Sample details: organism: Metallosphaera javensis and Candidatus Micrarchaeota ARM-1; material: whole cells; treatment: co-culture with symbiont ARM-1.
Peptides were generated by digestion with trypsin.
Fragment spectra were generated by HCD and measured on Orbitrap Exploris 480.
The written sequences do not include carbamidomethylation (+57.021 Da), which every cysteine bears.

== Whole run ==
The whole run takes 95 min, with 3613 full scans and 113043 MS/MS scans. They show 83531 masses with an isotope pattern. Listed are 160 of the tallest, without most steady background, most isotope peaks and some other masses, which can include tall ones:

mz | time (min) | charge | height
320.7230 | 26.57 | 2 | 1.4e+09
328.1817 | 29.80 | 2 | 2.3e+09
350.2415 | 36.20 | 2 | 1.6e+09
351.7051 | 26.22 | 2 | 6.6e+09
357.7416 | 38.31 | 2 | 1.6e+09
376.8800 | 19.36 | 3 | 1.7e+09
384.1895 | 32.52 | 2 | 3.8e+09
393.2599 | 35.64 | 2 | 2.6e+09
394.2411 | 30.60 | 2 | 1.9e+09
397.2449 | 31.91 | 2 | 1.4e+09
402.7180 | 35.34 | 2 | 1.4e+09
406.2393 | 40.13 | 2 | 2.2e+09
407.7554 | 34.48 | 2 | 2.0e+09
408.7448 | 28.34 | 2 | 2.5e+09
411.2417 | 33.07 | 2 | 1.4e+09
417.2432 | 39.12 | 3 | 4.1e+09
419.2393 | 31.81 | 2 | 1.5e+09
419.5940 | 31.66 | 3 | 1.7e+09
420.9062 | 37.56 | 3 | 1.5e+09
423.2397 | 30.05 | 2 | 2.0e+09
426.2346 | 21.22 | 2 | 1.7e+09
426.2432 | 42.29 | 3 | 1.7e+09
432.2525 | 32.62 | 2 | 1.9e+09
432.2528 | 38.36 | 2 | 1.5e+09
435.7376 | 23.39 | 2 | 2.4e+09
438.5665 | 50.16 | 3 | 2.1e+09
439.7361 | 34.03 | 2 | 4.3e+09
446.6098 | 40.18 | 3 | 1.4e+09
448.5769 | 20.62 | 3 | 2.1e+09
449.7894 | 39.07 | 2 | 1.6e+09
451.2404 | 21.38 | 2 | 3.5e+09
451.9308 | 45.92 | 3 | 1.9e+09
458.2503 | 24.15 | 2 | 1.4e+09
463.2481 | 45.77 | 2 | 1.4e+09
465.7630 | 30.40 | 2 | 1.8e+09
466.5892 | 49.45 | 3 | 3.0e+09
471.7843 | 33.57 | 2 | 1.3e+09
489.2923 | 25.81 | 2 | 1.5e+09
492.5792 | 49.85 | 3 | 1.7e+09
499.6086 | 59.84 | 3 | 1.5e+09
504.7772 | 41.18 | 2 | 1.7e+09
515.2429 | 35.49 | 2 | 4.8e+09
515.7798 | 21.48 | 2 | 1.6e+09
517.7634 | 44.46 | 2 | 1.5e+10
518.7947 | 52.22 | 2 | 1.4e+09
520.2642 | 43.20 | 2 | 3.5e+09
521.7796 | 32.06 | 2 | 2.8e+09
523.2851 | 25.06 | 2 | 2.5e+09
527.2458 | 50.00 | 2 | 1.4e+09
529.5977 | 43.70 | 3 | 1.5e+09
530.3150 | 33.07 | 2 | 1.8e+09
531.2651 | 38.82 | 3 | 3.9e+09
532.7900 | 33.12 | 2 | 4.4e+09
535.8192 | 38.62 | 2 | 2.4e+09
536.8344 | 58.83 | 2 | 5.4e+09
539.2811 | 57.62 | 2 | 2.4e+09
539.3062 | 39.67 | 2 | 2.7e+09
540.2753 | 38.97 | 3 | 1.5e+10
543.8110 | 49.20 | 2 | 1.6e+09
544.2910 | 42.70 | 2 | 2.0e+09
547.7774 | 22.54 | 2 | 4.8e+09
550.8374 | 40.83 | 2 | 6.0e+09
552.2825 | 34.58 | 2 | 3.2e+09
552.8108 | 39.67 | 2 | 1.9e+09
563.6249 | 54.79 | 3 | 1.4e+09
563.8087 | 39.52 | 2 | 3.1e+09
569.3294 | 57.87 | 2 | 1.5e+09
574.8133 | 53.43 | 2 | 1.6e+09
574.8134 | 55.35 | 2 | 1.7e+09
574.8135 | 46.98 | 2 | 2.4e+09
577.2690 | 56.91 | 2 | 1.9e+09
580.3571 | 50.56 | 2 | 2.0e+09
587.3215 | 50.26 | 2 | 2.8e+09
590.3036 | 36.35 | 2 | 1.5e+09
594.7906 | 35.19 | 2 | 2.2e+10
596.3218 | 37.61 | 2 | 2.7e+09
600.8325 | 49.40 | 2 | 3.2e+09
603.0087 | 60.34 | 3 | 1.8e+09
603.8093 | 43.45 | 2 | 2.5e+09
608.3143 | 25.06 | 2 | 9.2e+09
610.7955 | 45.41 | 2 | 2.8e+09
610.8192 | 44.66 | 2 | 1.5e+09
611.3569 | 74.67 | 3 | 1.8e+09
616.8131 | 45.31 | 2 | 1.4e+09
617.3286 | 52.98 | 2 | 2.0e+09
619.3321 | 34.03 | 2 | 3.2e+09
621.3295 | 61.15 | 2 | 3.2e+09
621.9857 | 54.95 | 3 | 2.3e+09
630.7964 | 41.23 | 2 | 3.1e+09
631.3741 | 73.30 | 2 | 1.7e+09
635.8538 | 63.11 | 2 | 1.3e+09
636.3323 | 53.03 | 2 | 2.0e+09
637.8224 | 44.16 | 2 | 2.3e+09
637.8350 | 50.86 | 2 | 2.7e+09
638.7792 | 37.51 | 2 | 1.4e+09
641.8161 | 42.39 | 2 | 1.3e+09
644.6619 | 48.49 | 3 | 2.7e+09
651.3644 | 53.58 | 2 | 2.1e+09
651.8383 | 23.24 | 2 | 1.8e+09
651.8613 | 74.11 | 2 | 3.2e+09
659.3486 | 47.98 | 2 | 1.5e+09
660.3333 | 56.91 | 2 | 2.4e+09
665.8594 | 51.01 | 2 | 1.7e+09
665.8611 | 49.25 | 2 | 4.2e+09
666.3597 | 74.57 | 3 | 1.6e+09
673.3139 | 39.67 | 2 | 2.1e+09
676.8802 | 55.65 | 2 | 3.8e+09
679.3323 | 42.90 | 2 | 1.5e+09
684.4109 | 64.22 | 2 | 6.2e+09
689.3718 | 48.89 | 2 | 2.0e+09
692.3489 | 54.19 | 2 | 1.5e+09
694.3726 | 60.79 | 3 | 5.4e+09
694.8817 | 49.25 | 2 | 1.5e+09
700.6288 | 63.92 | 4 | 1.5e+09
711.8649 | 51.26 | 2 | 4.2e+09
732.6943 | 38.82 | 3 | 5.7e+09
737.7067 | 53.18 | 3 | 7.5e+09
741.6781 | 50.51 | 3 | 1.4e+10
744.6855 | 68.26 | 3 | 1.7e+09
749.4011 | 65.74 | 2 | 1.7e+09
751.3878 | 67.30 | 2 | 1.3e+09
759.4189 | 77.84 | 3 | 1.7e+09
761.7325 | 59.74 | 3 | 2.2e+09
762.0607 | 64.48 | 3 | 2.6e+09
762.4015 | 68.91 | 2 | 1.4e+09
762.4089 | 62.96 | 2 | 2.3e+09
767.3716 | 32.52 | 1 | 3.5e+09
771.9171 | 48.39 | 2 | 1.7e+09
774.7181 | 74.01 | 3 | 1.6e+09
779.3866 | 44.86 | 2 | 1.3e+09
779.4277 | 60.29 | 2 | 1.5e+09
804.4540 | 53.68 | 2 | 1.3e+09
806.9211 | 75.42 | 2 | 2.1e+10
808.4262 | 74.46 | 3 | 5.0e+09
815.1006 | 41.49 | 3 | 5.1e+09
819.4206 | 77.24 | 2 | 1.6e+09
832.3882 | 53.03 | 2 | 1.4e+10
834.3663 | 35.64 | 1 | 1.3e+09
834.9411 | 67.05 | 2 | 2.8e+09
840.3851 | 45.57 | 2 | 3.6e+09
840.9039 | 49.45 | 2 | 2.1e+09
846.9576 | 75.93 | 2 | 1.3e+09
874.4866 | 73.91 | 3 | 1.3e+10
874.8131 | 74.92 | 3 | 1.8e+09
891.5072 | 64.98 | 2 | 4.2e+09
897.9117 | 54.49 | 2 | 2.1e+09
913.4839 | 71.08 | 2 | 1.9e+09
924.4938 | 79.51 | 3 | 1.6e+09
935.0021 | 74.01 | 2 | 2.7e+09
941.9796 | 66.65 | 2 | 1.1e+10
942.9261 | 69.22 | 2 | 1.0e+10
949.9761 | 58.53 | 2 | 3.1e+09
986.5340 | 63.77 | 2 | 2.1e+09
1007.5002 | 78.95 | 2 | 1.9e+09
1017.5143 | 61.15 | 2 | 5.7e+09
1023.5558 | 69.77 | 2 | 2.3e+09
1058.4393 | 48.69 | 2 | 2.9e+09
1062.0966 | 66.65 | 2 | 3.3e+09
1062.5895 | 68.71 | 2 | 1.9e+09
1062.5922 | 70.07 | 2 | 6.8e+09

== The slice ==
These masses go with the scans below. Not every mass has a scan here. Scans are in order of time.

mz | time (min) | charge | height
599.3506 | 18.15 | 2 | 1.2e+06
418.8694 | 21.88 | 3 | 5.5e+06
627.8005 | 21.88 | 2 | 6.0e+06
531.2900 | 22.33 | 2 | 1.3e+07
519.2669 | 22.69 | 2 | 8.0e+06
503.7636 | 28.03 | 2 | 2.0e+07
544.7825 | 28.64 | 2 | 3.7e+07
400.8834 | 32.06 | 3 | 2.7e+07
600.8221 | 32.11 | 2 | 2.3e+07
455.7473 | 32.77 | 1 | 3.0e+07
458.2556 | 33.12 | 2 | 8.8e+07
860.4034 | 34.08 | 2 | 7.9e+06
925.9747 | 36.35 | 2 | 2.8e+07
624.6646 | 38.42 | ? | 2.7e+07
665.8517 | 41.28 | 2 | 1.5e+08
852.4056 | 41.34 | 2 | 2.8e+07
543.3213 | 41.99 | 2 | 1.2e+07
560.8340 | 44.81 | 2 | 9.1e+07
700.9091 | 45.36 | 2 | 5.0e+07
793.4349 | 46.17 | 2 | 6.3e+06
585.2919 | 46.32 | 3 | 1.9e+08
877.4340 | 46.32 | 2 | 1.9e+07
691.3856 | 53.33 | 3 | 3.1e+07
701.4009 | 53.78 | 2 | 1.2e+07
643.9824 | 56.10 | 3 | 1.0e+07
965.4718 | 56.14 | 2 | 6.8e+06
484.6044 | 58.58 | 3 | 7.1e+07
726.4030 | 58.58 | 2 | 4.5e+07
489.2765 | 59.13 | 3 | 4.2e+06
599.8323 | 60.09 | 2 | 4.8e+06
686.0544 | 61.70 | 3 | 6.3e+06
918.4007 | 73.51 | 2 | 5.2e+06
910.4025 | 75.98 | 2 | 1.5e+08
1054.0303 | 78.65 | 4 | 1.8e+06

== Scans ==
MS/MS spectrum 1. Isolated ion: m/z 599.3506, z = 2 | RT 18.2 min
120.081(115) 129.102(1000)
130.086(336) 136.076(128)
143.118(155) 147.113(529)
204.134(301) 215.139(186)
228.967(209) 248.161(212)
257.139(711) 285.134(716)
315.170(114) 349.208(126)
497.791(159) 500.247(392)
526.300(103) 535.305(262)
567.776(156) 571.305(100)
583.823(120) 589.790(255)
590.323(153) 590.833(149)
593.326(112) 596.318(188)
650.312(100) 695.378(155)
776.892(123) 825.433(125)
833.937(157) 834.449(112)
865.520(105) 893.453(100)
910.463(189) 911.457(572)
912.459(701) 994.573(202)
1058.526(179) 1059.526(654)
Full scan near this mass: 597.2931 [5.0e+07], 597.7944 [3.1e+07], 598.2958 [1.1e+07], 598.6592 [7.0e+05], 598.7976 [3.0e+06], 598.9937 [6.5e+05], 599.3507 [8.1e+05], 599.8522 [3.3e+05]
Ions assigned: -
Matches: no peptide assigned

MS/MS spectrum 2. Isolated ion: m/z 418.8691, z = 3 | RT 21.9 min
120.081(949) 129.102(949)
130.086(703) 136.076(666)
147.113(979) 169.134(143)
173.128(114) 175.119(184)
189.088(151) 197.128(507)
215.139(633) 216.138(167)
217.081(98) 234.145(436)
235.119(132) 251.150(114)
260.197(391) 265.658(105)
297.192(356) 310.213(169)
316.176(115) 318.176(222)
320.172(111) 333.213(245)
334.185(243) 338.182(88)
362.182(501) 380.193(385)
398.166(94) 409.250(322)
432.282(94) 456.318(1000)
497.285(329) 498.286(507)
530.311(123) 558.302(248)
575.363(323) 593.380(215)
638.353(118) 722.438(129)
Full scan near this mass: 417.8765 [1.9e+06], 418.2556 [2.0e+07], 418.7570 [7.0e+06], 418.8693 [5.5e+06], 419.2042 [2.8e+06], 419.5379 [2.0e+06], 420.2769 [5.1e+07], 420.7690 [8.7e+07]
Ions assigned:
mz,ion
147.113,y1
129.102,y1-H2O
120.081,imm. F
130.086,y1-NH3
136.076,imm. Y
234.145,y2
333.213,y3
216.138,y2-H2O
432.282,y4
Matches:
1. FNHTCYVVSK, probability 90%

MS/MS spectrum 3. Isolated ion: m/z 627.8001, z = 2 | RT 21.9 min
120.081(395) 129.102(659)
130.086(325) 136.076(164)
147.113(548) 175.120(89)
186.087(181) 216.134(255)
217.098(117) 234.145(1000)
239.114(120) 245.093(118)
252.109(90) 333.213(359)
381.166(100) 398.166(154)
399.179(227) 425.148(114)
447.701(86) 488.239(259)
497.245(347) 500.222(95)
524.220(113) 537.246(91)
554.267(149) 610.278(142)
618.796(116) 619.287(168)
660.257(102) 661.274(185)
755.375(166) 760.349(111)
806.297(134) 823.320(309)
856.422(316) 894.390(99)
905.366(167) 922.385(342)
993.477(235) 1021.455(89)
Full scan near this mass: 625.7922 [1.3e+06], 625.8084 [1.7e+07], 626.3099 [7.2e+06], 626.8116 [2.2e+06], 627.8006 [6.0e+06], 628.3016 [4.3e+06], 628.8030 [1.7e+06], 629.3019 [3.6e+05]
Same neutral mass as scan 2, in a different charge state and at about the same time. Shared peaks include that scan's y1, y2 and y3.
Ions assigned:
mz,ion
234.145,y2
129.102,y1-H2O
147.113,y1
120.081,imm. F
333.213,y3
497.245,y8++
922.385,b7
130.086,y1-NH3
856.422,y7
823.320,b6
488.239,y8-H2O++
216.134,y2-H2O
993.477,y8
399.179,b3
619.287,precursor-NH3++
905.366,b7-NH3
755.375,y6
136.076,imm. Y
554.267,y9++
806.297,b6-NH3
239.114,int. HT
245.093,b2-NH3
618.796,precursor-H2O++
425.148,int. TCY
524.220,int. TCYV
660.257,b5
381.166,b3-H2O
894.390,a7
500.222,b4
252.109,int. NH
1021.455,b8
Matches:
1. FNHTCYVVSK, probability 99%

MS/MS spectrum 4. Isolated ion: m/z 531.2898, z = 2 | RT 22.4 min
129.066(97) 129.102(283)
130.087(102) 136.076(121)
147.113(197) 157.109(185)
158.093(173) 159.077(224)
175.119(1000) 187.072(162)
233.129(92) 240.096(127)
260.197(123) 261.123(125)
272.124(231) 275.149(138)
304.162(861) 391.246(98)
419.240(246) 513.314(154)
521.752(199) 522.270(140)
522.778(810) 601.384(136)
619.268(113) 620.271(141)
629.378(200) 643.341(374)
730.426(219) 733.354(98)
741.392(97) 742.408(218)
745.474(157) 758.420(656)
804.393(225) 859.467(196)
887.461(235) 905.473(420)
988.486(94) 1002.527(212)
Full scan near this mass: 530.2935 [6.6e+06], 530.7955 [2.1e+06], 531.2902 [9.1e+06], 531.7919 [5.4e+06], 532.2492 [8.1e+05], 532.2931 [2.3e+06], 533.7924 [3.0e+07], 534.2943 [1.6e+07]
Ions assigned:
mz,ion
175.119,y1
304.162,y2
522.778,precursor-NH3++
758.420,b6
905.473,y7
643.341,y5
419.240,b3
887.461,b7
730.426,a6
742.408,y6
629.378,b5
859.467,a7
157.109,y1-H2O
158.093,y1-NH3
601.384,a5
136.076,imm. Y
391.246,a3
741.392,b6-NH3
Matches:
1. RYVPIEER, probability 99%

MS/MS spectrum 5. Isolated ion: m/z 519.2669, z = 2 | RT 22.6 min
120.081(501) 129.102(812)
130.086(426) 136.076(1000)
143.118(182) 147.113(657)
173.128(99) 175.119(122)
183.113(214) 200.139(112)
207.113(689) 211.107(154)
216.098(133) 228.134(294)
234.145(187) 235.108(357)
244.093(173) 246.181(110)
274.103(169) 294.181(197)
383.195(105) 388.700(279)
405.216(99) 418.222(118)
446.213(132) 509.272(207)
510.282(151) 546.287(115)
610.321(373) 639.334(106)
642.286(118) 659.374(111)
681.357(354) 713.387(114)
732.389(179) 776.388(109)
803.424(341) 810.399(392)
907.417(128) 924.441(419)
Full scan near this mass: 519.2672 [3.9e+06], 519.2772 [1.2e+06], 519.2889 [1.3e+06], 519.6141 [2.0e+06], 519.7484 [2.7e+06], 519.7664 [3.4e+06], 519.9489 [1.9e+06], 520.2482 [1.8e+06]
Ions assigned:
mz,ion
129.102,y1-H2O
147.113,y1
120.081,imm. F
130.086,y1-NH3
924.441,y8
810.399,y7
610.321,y5
681.357,y6
228.134,b2
509.272,y4
294.181,y2
244.093,int. NE
211.107,b2-NH3
216.098,int. SQ
907.417,y8-NH3
200.139,a2
405.216,y3-NH3
Matches:
1. INEATSQFK, probability 99%

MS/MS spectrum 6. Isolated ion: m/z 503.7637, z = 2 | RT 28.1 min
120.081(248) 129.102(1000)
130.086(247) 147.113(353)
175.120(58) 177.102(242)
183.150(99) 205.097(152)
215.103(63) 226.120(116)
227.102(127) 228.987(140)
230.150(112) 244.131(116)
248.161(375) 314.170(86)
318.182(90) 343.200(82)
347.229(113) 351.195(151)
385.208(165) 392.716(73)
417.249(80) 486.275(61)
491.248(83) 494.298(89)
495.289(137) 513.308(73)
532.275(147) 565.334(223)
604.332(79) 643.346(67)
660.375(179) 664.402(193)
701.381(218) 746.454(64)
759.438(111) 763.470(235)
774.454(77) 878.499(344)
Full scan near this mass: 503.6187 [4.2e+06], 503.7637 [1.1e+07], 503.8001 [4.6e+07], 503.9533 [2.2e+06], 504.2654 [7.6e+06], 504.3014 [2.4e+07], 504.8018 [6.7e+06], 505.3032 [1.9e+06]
Ions assigned:
mz,ion
129.102,y1-H2O
248.161,y2
147.113,y1
120.081,imm. F
130.086,y1-NH3
177.102,a2
701.381,y6
205.097,b2
351.195,y6++
230.150,y2-H2O
491.248,y4
604.332,y5
392.716,y7-H2O++
Matches:
1. GFTPIENTK, probability 99%
Likely also present: KDVVAFVTK/2 at m/z 503.80, with b2 244.131, b3 343.200, y3 347.229, y4 494.298, y5 565.334, b6 660.375, y6 664.402, b7 759.438, y7 763.470, y8 878.499

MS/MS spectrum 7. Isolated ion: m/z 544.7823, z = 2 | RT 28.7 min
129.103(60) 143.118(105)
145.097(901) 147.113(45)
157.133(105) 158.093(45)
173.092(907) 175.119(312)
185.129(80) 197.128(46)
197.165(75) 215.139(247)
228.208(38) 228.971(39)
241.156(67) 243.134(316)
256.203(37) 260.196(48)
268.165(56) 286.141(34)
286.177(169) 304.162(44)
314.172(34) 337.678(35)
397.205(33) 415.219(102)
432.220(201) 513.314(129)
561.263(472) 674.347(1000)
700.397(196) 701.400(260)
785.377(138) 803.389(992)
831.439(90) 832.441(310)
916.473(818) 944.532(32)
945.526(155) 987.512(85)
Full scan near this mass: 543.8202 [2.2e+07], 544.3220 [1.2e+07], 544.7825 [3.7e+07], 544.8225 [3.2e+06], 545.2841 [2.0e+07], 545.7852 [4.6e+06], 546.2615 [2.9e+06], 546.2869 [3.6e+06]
Ions assigned:
mz,ion
674.347,y5
803.389,y6
173.092,b2
145.097,a2
916.473,y7
561.263,y4
243.134,int. LE
175.119,y1
215.139,int. LE-CO
432.220,y3
286.177,b3
785.377,y6-H2O
157.133,int. AL-CO
415.219,b4
987.512,y8
185.129,int. AL
268.165,b3-H2O
158.093,y1-NH3
304.162,y2
337.678,y5++
314.172,int. ALE
397.205,b4-H2O
Matches:
1. TALEIEQER, probability 99%

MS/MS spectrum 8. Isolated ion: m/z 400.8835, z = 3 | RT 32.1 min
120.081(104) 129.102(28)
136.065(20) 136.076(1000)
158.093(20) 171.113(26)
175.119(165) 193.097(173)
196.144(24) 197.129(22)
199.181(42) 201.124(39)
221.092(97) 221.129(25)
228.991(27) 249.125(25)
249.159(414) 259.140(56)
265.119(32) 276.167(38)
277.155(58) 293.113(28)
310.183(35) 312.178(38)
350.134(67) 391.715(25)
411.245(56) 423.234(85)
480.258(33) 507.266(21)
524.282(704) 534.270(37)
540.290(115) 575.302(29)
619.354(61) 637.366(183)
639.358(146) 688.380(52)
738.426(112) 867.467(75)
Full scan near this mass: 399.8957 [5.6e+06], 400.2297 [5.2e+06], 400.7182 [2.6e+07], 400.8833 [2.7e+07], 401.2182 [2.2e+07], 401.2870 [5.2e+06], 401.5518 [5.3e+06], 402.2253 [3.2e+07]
Ions assigned:
mz,ion
136.076,imm. Y
193.097,int. GY-CO
175.119,y1
639.358,y5
540.290,y4
738.426,y6
221.092,int. GY
867.467,y7
350.134,int. GYE
411.245,y3
312.178,y2
265.119,int. YE-CO
293.113,int. YE
171.113,b2
158.093,y1-NH3
Matches:
1. IGYEVVEVHR, probability 99%

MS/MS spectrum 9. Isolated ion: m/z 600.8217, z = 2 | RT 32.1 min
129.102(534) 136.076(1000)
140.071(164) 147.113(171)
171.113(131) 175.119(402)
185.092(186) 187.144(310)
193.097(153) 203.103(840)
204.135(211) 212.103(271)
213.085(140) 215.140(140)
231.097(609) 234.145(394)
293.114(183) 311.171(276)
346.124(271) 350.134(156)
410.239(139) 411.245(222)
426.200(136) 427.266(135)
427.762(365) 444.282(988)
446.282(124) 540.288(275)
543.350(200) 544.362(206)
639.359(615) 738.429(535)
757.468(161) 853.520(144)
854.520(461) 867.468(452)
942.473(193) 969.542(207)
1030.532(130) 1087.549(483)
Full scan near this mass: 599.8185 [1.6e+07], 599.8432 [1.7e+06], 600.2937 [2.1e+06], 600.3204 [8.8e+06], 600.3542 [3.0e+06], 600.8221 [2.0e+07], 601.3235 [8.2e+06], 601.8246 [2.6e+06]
Same neutral mass as scan 8, in a different charge state and at about the same time. Shared peaks include that scan's b2, y1, y3, y4, y5, y6 and y7.
Ions assigned:
mz,ion
136.076,imm. Y
639.359,y5
738.429,y6
1087.549,y9
867.468,y7
175.119,y1
540.288,y4
411.245,y3
350.134,int. GYE
171.113,b2
1030.532,y8
Matches:
1. IGYEVVEVHR, probability 99%

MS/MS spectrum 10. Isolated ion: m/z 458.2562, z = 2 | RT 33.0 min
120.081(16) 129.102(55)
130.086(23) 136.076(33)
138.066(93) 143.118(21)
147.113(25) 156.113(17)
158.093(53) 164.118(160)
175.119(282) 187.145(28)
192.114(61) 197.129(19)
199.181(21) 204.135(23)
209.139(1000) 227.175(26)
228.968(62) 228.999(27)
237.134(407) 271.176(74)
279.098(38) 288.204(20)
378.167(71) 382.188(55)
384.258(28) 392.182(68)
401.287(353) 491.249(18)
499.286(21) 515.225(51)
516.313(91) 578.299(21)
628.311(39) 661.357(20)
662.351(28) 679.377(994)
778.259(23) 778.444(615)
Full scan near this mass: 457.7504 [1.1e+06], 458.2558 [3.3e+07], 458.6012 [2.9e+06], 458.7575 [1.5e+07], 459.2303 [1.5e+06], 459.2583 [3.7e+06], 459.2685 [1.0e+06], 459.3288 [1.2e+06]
Ions assigned:
mz,ion
209.139,a2
679.377,y5
778.444,y6
237.134,b2
401.287,y3
175.119,y1
516.313,y4
271.176,y2-NH3
378.167,int. VYD
392.182,int. YDL
382.188,b3-H2O
158.093,y1-NH3
515.225,b4
628.311,b5
279.098,int. YD
136.076,imm. Y
662.351,y5-NH3
384.258,y3-NH3
227.175,int. LL
199.181,int. LL-CO
499.286,y4-NH3
288.204,y2
491.249,int. VYDL
Matches:
1. HVYDLLR, probability 99%

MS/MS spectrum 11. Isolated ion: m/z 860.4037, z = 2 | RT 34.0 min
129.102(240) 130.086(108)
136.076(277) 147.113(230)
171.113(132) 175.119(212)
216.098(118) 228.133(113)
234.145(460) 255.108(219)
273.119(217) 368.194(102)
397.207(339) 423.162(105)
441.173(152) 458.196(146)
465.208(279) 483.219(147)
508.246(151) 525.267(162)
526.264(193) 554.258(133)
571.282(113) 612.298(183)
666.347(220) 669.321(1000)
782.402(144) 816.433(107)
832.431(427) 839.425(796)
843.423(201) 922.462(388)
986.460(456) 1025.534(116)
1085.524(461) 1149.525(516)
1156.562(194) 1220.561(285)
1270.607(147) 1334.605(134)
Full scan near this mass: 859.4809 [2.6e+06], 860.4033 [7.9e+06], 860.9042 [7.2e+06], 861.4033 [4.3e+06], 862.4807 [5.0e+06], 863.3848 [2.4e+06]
Ions assigned:
mz,ion
669.321,y6
839.425,y8
1149.525,y10
1085.524,y10-CH4SO
234.145,y2
986.460,y9
922.462,y9-CH4SO
397.207,y3
1220.561,y11
136.076,imm. Y
129.102,y1-H2O
147.113,y1
255.108,int. GTN-H2O
273.119,int. GTN
1156.562,y11-CH4SO
612.298,y5
525.267,y4
1270.607,y12-CH4SO
483.219,b6-NH3
782.402,y7
1334.605,y12
554.258,b7-NH3
171.113,b2
216.098,int. TN
228.133,b3
571.282,b7
130.086,y1-NH3
368.194,b5-H2O
Matches:
1. IGGGTNAYM(ox)GIGSQYSK, probability 99%

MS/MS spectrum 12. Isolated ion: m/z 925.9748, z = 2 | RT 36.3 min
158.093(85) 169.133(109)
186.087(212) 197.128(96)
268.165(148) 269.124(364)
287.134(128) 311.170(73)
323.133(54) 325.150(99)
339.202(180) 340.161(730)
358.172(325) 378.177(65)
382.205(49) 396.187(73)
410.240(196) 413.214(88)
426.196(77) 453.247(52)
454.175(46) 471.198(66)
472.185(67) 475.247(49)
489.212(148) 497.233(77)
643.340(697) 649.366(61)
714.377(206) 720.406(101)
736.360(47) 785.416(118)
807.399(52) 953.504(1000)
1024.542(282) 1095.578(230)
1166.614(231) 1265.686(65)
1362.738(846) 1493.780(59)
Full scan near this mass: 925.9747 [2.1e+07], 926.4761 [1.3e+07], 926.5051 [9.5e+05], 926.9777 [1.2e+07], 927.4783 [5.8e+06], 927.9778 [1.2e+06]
Ions assigned:
mz,ion
953.504,y10
1362.738,y15
340.161,b4-H2O
643.340,y6
269.124,b3-H2O
358.172,b4
1024.542,y11
1166.614,y13
1095.578,y12
186.087,b2
714.377,y7
410.240,int. PVAAA
339.202,int. PVAA
489.212,b5
268.165,int. PVA
287.134,b3
785.416,y8
169.133,int. PV-CO
197.128,int. PV
158.093,a2
497.233,int. PAQEA
426.196,int. PAQE
311.170,int. AAAP
472.185,b5-NH3
471.198,b5-H2O
1265.686,y14
1493.780,y16
475.247,y4
Matches:
1. NATAMPVAAAPAAAPAQEAK, probability 99%

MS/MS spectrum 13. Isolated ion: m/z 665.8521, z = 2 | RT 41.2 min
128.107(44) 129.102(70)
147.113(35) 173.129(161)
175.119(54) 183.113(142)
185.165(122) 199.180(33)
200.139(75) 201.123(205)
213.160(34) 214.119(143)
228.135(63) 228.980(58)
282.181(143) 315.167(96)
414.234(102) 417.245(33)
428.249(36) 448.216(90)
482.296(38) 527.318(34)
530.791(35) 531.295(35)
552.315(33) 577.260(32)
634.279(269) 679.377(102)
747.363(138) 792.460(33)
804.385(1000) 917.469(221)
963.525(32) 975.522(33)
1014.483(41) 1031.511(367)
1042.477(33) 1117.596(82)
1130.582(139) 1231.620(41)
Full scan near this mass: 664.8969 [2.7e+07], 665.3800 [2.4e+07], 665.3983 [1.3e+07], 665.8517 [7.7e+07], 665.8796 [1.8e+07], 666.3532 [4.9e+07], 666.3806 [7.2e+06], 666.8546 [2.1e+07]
Ions assigned:
mz,ion
804.385,y8
1031.511,y10
634.279,y6
917.469,y9
201.123,b2
173.129,a2
282.181,b3-H2O
214.119,int. VN
183.113,b2-H2O
1130.582,y11
747.363,y7
414.234,b4
315.167,int. TVN
448.216,y4
200.139,int. NI-CO
228.135,int. NI
175.119,y1
1231.620,y12
1014.483,y10-NH3
428.249,int. TVNI
527.318,b5
577.260,y5
Matches:
1. VTVNIGLGESGER, probability 99%

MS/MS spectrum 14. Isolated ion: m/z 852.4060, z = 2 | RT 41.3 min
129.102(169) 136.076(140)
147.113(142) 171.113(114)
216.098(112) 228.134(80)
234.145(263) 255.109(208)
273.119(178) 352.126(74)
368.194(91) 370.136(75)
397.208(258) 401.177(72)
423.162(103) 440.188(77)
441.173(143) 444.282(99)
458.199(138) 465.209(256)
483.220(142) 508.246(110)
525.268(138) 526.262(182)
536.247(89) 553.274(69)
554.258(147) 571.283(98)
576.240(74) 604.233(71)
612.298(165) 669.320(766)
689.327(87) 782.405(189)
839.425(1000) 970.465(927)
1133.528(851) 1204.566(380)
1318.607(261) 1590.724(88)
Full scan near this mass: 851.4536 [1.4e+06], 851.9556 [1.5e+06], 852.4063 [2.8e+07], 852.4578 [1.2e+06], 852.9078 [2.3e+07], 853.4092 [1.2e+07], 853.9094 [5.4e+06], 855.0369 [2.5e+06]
Relative to scan 11, the neutral mass is about 16.00 Da lighter. Recurring here: scan 11's y1, y2, y3, y4, y5, y6, y7 and y8. Moved by the same mass: scan 11's y9 to 970.465, y10 to 1133.528, y11 to 1204.566, y12 to 1318.607.
Ions assigned:
mz,ion
839.425,y8
970.465,y9
1133.528,y10
669.320,y6
1204.566,y11
234.145,y2
1318.607,y12
397.208,y3
255.109,int. GTN-H2O
782.405,y7
273.119,int. GTN
129.102,y1-H2O
612.298,y5
554.258,b7-NH3
147.113,y1
483.220,b6-NH3
136.076,imm. Y
525.268,y4
171.113,b2
216.098,int. TN
571.283,b7
368.194,b5-H2O
1590.724,y16
228.134,b3
553.274,b7-H2O
Matches:
1. IGGGTNAYMGIGSQYSK, probability 99%

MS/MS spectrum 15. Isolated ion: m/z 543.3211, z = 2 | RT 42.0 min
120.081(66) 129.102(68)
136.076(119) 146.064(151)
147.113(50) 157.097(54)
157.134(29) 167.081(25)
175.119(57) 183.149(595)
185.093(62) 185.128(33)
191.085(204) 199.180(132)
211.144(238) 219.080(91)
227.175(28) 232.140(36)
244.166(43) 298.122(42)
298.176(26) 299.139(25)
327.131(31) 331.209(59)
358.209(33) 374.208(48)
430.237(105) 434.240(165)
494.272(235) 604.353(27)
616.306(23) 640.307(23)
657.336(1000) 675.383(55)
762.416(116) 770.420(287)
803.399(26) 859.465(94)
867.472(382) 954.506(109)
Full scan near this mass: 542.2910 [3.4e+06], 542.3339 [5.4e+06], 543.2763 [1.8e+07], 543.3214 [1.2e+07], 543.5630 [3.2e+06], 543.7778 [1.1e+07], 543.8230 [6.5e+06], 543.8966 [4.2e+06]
Ions assigned:
mz,ion
199.180,a2
762.416,y7
430.237,y8++
859.465,y8
129.102,y1-H2O
120.081,imm. F
675.383,y6
147.113,y1
244.166,y2
358.209,y3
227.175,b2
Matches:
1. IIPSAFVNPK, probability 99%

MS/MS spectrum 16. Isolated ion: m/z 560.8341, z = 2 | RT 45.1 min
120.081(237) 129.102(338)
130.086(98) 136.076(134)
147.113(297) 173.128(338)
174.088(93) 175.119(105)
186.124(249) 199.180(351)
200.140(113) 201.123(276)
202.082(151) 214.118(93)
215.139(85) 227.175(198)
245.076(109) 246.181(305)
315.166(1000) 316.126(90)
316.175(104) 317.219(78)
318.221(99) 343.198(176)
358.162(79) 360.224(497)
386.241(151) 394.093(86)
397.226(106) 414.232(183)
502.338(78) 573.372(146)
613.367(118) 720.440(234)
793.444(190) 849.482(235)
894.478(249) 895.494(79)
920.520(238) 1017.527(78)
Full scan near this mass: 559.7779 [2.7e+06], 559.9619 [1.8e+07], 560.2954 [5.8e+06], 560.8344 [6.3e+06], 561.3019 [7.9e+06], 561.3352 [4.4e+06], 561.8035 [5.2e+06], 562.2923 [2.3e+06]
Ions assigned:
mz,ion
199.180,a2
129.102,y1-H2O
147.113,y1
227.175,b2
793.444,y7
136.076,imm. Y
397.226,y7++
130.086,y1-NH3
Matches:
1. IITPYTLATK, probability 90%
Likely also present: NSAEFAITIR/2 at m/z 561.30, with y1 175.119, b2 202.082, y4 502.338, y5 573.372, y6 720.440, y7 849.482, y8 920.520

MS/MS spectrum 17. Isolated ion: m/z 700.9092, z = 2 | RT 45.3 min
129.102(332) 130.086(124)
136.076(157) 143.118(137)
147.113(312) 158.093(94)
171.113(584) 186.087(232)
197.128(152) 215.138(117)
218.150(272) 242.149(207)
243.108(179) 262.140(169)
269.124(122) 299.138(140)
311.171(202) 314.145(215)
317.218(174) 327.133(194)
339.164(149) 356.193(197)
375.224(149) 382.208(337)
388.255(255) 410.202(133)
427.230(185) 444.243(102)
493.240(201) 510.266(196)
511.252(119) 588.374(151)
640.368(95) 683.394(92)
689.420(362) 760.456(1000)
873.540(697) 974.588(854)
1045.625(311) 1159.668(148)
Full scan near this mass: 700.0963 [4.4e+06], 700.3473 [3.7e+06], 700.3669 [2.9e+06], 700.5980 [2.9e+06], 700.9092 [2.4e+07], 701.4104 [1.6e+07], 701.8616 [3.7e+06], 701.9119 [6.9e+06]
Ions assigned:
mz,ion
760.456,y8
974.588,y10
873.540,y9
171.113,b2
689.420,y7
129.102,y1-H2O
147.113,y1
1045.625,y11
218.150,y2
388.255,y4
186.087,int. AN
314.145,int. GANA
242.149,b3
356.193,b4
510.266,b6-H2O
427.230,b5
243.108,int. GAN
317.218,y3
197.128,int. TI-H2O
588.374,y6
339.164,b4-NH3
1159.668,y12
143.118,a2
410.202,b5-NH3
130.086,y1-NH3
511.252,b6-NH3
215.138,int. TI
158.093,int. AN-CO
Matches:
1. LGANATIATSIAVAK, probability 99%

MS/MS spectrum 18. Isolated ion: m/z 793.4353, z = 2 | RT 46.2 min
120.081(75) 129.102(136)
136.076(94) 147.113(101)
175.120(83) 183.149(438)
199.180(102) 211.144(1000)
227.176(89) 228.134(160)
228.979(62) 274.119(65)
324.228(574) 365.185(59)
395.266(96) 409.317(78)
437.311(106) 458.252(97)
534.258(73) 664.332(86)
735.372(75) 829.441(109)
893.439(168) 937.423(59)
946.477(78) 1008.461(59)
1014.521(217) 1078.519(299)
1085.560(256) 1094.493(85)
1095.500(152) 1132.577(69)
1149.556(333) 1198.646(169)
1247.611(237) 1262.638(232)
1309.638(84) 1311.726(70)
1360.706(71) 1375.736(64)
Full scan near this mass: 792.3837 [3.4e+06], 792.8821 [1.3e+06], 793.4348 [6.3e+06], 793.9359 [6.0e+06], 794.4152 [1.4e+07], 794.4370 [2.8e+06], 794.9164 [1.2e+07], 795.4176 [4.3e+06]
Ions assigned:
mz,ion
211.144,b2
324.228,b3
183.149,a2
1149.556,y12
1078.519,y11
1085.560,y12-CH4SO
1262.638,y13
1014.521,y11-CH4SO
1198.646,y13-CH4SO
893.439,y9
129.102,y1-H2O
829.441,y9-CH4SO
437.311,b4
199.180,int. LI-CO
147.113,y1
227.176,int. LI
664.332,y6
409.317,a4
735.372,y7
1311.726,y14-CH4SO
1375.736,y14
365.185,y3
Matches:
1. PLIIAGQGTAGLEM(ox)AK, probability 99%

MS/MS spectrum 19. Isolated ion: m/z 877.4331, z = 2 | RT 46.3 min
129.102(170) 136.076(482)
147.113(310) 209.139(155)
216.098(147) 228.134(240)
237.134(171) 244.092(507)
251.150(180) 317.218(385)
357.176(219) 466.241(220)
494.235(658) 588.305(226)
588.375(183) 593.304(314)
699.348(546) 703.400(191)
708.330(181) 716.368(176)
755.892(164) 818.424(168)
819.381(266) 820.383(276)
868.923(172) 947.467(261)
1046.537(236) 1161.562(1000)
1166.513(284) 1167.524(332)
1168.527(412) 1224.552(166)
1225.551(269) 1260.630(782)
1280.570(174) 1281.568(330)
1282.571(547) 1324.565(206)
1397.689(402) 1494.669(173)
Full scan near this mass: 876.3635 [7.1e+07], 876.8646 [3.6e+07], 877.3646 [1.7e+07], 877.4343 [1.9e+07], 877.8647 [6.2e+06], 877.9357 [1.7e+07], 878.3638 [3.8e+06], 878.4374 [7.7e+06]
Ions assigned:
mz,ion
1161.562,y11
1260.630,y12
494.235,b4
699.348,y13++
244.092,b2
1397.689,y13
317.218,y3
593.304,b5
147.113,y1
947.467,y9
228.134,int. GIG
1046.537,y10
466.241,a4
357.176,b3
1324.565,b12
703.400,y7
588.375,y6
708.330,b6
251.150,int. LH
1494.669,b14
868.923,precursor-NH3++
237.134,int. HV
129.102,y1-H2O
818.424,y8
755.892,y14++
209.139,int. HV-CO
216.098,a2
Matches:
1. NELHVDVEDDTGIGIK, probability 99%

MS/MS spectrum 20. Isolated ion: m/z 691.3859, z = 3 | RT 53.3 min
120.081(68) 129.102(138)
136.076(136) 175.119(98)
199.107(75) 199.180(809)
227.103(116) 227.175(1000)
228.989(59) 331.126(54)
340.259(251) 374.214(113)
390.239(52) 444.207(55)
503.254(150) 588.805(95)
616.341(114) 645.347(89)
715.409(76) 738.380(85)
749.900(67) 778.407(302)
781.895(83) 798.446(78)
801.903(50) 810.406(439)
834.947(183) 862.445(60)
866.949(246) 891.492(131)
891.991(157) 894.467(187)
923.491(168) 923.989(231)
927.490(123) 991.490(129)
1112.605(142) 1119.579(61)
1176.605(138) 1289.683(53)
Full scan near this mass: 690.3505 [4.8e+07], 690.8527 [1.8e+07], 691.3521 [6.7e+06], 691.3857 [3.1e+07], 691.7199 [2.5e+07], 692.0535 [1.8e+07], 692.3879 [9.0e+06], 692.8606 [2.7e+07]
Ions assigned:
mz,ion
227.175,b2
199.180,a2
810.406,y15++
778.407,y15-CH4SO++
340.259,b3
866.949,y16++
923.989,y17++ iso1
834.947,y16-CH4SO++
923.491,y17++
891.991,y17-CH4SO++ iso1
503.254,y4
1112.605,y10-CH4SO
1176.605,y10
891.492,y17-CH4SO++
991.490,y8
927.490,y8-CH4SO
616.341,y5
374.214,y3
175.119,y1
588.805,y10++
645.347,y11++
738.380,y13++
781.895,y14++
798.446,y7-CH4SO
715.409,y6
749.900,y14-CH4SO++
1119.579,y9
862.445,y7
331.126,int. GSGE
1289.683,y11
Matches:
1. ILLLGSGELGKEM(ox)VIEAQR, probability 99%

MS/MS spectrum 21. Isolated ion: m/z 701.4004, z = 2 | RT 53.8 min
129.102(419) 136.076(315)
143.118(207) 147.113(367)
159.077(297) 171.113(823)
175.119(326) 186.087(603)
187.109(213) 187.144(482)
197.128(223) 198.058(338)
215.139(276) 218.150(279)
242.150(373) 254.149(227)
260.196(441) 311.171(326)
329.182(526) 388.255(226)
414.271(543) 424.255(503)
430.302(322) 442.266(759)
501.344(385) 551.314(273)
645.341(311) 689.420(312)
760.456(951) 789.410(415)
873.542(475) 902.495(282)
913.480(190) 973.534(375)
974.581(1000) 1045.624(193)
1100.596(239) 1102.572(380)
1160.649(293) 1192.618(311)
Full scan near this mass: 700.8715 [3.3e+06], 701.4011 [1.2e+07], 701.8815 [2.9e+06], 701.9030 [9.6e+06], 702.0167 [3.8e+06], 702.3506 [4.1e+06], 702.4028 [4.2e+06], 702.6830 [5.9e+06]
Relative to scan 17, the neutral mass is about 0.98 Da heavier. The peaks in common include that scan's y1, y2, y4, y7, y8, y9, y10 and y11. Moved by the same mass: scan 17's y12 to 1160.649.
Ions assigned:
mz,ion
974.581,y10
760.456,y8
171.113,b2
873.542,y9
129.102,y1-H2O
501.344,y5
242.150,b3
147.113,y1
689.420,y7
1160.649,y12
218.150,y2
388.255,y4
143.118,a2
1045.624,y11
Matches:
1. LGAN(deam)ATIATSIAVAK, probability 99%

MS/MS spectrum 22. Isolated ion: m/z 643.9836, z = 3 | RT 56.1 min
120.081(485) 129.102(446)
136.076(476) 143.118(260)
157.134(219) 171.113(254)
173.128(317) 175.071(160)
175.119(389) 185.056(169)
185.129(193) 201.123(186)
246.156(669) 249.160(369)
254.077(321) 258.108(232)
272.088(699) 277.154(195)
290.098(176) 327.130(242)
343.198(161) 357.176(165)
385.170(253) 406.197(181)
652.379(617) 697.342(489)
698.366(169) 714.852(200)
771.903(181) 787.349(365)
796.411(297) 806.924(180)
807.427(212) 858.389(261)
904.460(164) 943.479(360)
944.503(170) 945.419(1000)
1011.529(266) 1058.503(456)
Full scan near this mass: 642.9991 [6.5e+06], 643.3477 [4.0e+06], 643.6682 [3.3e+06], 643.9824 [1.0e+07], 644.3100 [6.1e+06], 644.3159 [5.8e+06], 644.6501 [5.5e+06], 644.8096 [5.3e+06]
Ions assigned:
mz,ion
945.419,y9
272.088,b3-H2O
246.156,y2
1058.503,y10
175.119,y1
787.349,y7
858.389,y8
385.170,b4-H2O
258.108,int. AEG
714.852,y14++
290.098,b3
185.056,b2-H2O
357.176,int. VAEG
175.071,a2
Matches:
1. DSSIVAEGLISAGHTMDAR, probability 90%

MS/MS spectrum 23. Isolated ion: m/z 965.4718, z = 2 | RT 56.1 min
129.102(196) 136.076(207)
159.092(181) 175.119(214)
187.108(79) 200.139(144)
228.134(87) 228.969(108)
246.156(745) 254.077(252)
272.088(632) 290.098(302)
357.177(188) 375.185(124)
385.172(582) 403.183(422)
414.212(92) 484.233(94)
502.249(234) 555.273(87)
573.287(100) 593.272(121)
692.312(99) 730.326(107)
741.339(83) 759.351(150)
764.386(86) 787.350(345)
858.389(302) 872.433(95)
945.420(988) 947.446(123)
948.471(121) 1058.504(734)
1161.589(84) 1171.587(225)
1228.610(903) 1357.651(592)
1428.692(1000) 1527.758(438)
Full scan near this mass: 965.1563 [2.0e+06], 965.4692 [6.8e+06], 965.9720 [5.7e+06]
The same neutral mass as scan 22, at another charge and at about the same time. Recurring here: scan 22's b3, y1, y2, y7, y8, y9 and y10.
Ions assigned:
mz,ion
1428.692,y14
945.420,y9
1228.610,y12
246.156,y2
1058.504,y10
272.088,b3-H2O
1357.651,y13
385.172,b4-H2O
1527.758,y15
403.183,b4
787.350,y7
290.098,b3
858.389,y8
502.249,b5
1171.587,y11
175.119,y1
357.177,int. VAEG
759.351,b8
375.185,a4
593.272,y5
730.326,y6
573.287,b6
872.433,b9
555.273,b6-H2O
764.386,y15++
741.339,b8-H2O
Matches:
1. DSSIVAEGLISAGHTMDAR, probability 99%

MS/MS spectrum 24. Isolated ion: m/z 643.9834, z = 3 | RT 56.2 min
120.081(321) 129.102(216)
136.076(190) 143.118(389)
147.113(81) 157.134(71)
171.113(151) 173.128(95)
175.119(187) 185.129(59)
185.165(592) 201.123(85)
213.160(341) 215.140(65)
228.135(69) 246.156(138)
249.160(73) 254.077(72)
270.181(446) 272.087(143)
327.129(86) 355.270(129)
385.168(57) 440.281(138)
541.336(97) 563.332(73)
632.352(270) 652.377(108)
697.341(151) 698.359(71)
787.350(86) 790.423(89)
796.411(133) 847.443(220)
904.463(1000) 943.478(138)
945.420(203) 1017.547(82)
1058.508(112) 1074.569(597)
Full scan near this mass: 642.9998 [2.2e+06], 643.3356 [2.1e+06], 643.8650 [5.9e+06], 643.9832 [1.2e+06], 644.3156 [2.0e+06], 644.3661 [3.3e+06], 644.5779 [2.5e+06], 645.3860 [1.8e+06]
The same precursor as scan 22 and at about the same time. Shared peaks include scan 22's y1, y2, y7, y9 and y10.
Ions assigned:
mz,ion
945.420,y9
175.119,y1
272.087,b3-H2O
246.156,y2
1058.508,y10
787.350,y7
385.168,b4-H2O
Matches:
1. DSSIVAEGLISAGHTMDAR, probability 90%

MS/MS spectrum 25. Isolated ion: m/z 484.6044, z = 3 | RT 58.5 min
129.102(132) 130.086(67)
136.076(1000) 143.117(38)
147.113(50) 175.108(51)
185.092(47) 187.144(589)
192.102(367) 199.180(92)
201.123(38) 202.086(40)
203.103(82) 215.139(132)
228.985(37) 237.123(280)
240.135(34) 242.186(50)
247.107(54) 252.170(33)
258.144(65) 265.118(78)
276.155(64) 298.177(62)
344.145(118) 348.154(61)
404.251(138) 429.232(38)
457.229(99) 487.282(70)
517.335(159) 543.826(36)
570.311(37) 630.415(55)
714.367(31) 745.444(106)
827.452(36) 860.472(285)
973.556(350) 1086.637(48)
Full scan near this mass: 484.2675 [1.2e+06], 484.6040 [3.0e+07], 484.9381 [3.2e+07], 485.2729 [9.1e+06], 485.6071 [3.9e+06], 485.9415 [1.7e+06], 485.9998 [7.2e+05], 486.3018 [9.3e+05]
Ions assigned:
mz,ion
136.076,imm. Y
187.144,int. TI-CO
973.556,y8
860.472,y7
237.123,a2
517.335,y4
404.251,y3
129.102,y1-H2O
215.139,int. TI
344.145,int. IDD
745.444,y6
457.229,int. IIDD
203.103,int. TT
265.118,b2
487.282,y8++
130.086,y1-NH3
258.144,y2-H2O
276.155,y2
348.154,b3-H2O
630.415,y5
247.107,b2-H2O
175.108,int. TT-CO
242.186,int. LK
147.113,y1
1086.637,y9
185.092,int. TT-H2O
543.826,y9++
Matches:
1. YTTIIDDILKEK, probability 99%

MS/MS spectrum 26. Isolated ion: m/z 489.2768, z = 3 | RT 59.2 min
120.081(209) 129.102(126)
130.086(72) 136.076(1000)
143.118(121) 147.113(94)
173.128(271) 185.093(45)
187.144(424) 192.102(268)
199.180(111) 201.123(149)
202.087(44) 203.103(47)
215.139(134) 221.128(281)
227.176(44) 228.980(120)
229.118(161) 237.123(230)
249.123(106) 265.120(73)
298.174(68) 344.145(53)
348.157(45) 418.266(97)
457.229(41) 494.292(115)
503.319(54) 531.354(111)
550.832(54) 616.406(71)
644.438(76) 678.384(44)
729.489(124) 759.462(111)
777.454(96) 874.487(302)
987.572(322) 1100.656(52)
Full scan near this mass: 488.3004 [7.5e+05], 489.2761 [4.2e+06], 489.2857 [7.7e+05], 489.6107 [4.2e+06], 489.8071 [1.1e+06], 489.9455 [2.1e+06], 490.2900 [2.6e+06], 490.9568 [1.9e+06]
Compared with scan 25, this peptide measures about 14.02 Da heavier. Shared peaks include scan 25's b2 and y1. Moved by the same mass: that scan's y3 to 418.266, y4 to 531.354, y5 to 644.438, y6 to 759.462, y7 to 874.487.
Ions assigned:
mz,ion
136.076,imm. Y
187.144,int. TI-CO
987.572,y8
874.487,y7
237.123,a2
229.118,int. ID
201.123,y3-NH3++
215.139,int. TI
129.102,y1-H2O
494.292,y8++
199.180,int. II-CO
531.354,y4
759.462,y6
418.266,y3
147.113,y1
644.438,y5
265.120,b2
130.086,y1-NH3
550.832,y9++
344.145,int. IDD
1100.656,y9
203.103,int. TT
348.157,b3-H2O
185.093,int. TT-H2O
227.176,int. II
457.229,int. IIDD
Matches:
1. YTTIIDDILK(me)EK, probability 65%
2. YTTIIDDILKE(me)K, probability 20%
These differ only in where the modification sits.

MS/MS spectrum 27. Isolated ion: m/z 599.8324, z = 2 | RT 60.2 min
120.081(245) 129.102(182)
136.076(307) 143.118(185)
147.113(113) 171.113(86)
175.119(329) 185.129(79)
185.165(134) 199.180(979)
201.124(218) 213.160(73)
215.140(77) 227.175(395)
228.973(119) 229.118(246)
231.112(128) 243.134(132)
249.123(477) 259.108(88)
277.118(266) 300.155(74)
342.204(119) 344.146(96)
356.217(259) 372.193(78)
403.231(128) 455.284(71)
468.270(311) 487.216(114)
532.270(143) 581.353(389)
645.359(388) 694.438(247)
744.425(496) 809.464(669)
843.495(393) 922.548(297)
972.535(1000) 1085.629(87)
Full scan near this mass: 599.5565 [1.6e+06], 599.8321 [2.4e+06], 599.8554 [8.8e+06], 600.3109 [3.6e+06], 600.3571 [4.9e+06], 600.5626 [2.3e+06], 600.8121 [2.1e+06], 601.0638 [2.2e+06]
Ions assigned:
mz,ion
809.464,y7
249.123,a2
581.353,y5
175.119,y1
468.270,y4
922.548,y8
277.118,b2
694.438,y6
120.081,imm. F
342.204,int. IDI
487.216,b4-H2O
259.108,b2-H2O
372.193,b3-H2O
455.284,int. IDIL
Matches:
1. EFIDILGHVR, probability 99%

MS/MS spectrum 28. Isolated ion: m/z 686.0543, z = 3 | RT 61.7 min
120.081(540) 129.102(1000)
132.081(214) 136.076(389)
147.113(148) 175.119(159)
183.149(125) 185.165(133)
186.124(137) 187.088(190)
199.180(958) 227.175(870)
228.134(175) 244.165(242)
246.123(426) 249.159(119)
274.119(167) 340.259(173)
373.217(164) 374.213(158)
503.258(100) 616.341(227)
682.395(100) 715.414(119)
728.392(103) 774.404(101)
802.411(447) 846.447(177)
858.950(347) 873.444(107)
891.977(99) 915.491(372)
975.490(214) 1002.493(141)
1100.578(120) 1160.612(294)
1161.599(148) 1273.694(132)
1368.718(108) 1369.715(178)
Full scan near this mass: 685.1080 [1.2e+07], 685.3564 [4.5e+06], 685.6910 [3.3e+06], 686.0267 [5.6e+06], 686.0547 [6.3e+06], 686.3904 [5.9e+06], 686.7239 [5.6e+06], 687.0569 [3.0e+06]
Against scan 20, this peptide measures about 15.99 Da lighter. Recurring here: scan 20's b2, b3, y1, y3, y4, y5 and y6. Shifted by that mass, divided by the ion's charge: scan 20's y7 to 846.447, y8 to 975.490, y10 to 1160.612, y11 to 1273.694, y15++ to 802.411.
Ions assigned:
mz,ion
199.180,a2
227.175,b2
802.411,y15++
915.491,y17++
858.950,y16++
1160.612,y10
616.341,y5
975.490,y8
846.447,y7
340.259,b3
175.119,y1
374.213,y3
186.124,int. GK
1273.694,y11
715.414,y6
503.258,y4
Matches:
1. ILLLGSGELGKEMVIEAQR, probability 99%

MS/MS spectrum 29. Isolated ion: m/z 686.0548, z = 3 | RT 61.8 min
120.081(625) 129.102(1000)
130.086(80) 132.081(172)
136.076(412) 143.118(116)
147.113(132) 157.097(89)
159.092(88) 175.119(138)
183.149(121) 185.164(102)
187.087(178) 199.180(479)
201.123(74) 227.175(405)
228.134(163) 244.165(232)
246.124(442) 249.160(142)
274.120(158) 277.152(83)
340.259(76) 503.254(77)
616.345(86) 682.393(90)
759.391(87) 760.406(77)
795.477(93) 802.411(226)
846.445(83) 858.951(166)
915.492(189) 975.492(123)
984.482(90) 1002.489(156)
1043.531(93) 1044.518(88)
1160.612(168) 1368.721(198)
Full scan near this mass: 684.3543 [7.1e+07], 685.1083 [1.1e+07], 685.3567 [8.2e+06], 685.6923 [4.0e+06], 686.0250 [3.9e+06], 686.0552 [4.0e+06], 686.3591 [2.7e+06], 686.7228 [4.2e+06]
Same precursor as scan 28 and at about the same time. Recurring here: scan 28's y4, y5, y7, y8, y10, y15++, y16++ and y17++.
Ions assigned:
mz,ion
199.180,a2
227.175,b2
802.411,y15++
915.492,y17++
1160.612,y10
858.951,y16++
175.119,y1
975.492,y8
616.345,y5
846.445,y7
503.254,y4
340.259,b3
Matches:
1. ILLLGSGELGKEMVIEAQR, probability 99%

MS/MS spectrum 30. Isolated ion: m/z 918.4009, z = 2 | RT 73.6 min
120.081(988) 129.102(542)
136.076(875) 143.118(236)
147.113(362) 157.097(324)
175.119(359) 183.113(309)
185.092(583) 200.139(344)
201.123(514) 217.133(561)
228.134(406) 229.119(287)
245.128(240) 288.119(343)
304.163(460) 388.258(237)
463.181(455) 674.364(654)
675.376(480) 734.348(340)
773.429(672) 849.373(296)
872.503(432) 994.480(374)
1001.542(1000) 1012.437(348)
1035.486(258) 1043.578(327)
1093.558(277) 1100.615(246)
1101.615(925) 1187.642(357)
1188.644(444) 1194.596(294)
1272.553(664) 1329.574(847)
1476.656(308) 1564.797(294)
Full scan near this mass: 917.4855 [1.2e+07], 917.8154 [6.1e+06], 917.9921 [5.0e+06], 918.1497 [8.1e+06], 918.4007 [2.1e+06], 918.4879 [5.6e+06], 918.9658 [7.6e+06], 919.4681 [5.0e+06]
Ions assigned:
mz,ion
120.081,imm. F
136.076,imm. Y
1329.574,y10
1272.553,y9
304.163,y2
175.119,y1
1012.437,y7
734.348,y5
1476.656,y11
849.373,y6
Matches:
1. FDPFGPYYDW(ox)IDER, probability 70%

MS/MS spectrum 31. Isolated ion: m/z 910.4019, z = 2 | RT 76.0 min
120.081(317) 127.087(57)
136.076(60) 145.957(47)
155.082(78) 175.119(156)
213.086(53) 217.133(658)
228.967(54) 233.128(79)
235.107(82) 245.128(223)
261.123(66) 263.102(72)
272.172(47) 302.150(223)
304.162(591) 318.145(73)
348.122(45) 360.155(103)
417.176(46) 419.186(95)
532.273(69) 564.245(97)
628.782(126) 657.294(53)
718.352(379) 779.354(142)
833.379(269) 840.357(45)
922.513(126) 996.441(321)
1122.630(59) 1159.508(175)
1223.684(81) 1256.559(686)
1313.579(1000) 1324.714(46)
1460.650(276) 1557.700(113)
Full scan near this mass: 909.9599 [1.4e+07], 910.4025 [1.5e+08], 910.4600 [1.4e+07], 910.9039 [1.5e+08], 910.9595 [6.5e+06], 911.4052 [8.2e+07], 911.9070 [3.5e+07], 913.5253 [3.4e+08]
Ions assigned:
mz,ion
1313.579,y10
1256.559,y9
217.133,int. PF-CO
304.162,y2
718.352,y5
996.441,y7
120.081,imm. F
1460.650,y11
833.379,y6
245.128,int. PF
302.150,int. PFG
1159.508,y8
175.119,y1
779.354,y12++
628.782,y9++
1557.700,y12
360.155,b3
564.245,b5
419.186,y3
235.107,a2
233.128,int. PY-CO
155.082,int. GP
318.145,int. GPY
263.102,b2
532.273,y4
261.123,int. PY
136.076,imm. Y
127.087,int. GP-CO
657.294,y10++
213.086,int. DP
417.176,int. DPFG
Matches:
1. FDPFGPYYDWIDER, probability 99%

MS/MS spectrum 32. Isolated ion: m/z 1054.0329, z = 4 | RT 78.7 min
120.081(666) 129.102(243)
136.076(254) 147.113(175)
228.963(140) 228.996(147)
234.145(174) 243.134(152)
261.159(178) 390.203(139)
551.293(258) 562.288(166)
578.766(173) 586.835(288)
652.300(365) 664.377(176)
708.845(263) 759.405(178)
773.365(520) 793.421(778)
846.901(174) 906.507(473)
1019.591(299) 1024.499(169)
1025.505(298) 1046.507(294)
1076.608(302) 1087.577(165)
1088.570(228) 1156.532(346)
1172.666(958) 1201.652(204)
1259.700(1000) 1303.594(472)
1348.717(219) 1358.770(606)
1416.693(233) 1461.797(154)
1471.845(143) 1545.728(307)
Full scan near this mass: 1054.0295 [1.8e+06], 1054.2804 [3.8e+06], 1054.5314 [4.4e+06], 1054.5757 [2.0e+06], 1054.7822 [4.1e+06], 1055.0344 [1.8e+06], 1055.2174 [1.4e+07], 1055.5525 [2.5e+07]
Ions assigned: -
Matches: unassigned

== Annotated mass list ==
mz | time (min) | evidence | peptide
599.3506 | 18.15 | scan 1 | no label
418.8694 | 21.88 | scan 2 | FNHTCYVVSK
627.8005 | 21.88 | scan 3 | FNHTCYVVSK
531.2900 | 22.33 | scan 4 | RYVPIEER
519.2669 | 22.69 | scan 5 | INEATSQFK
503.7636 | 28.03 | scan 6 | GFTPIENTK
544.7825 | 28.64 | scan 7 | TALEIEQER
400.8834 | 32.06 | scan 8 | IGYEVVEVHR
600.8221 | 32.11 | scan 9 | IGYEVVEVHR
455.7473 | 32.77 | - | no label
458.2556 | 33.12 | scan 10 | HVYDLLR
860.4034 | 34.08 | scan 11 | IGGGTNAYM(ox)GIGSQYSK
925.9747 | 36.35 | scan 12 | NATAMPVAAAPAAAPAQEAK
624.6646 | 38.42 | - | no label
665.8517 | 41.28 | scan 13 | VTVNIGLGESGER
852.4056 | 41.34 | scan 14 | IGGGTNAYMGIGSQYSK
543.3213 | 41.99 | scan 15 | IIPSAFVNPK
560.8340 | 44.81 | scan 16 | IITPYTLATK
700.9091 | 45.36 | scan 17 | LGANATIATSIAVAK
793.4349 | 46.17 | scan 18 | PLIIAGQGTAGLEM(ox)AK
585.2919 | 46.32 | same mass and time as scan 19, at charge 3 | NELHVDVEDDTGIGIK
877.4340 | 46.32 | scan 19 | NELHVDVEDDTGIGIK
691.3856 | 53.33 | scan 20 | ILLLGSGELGKEM(ox)VIEAQR
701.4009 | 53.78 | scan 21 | LGAN(deam)ATIATSIAVAK
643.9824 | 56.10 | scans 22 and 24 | DSSIVAEGLISAGHTMDAR
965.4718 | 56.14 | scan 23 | DSSIVAEGLISAGHTMDAR
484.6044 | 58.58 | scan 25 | YTTIIDDILKEK
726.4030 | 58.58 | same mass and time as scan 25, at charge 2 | YTTIIDDILKEK
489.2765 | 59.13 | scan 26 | YTTIIDDILK(me)EK (site uncertain)
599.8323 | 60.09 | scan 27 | EFIDILGHVR
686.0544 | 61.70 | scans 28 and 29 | ILLLGSGELGKEMVIEAQR
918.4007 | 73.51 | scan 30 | FDPFGPYYDW(ox)IDER (uncertain)
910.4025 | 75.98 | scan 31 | FDPFGPYYDWIDER
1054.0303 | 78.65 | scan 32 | no label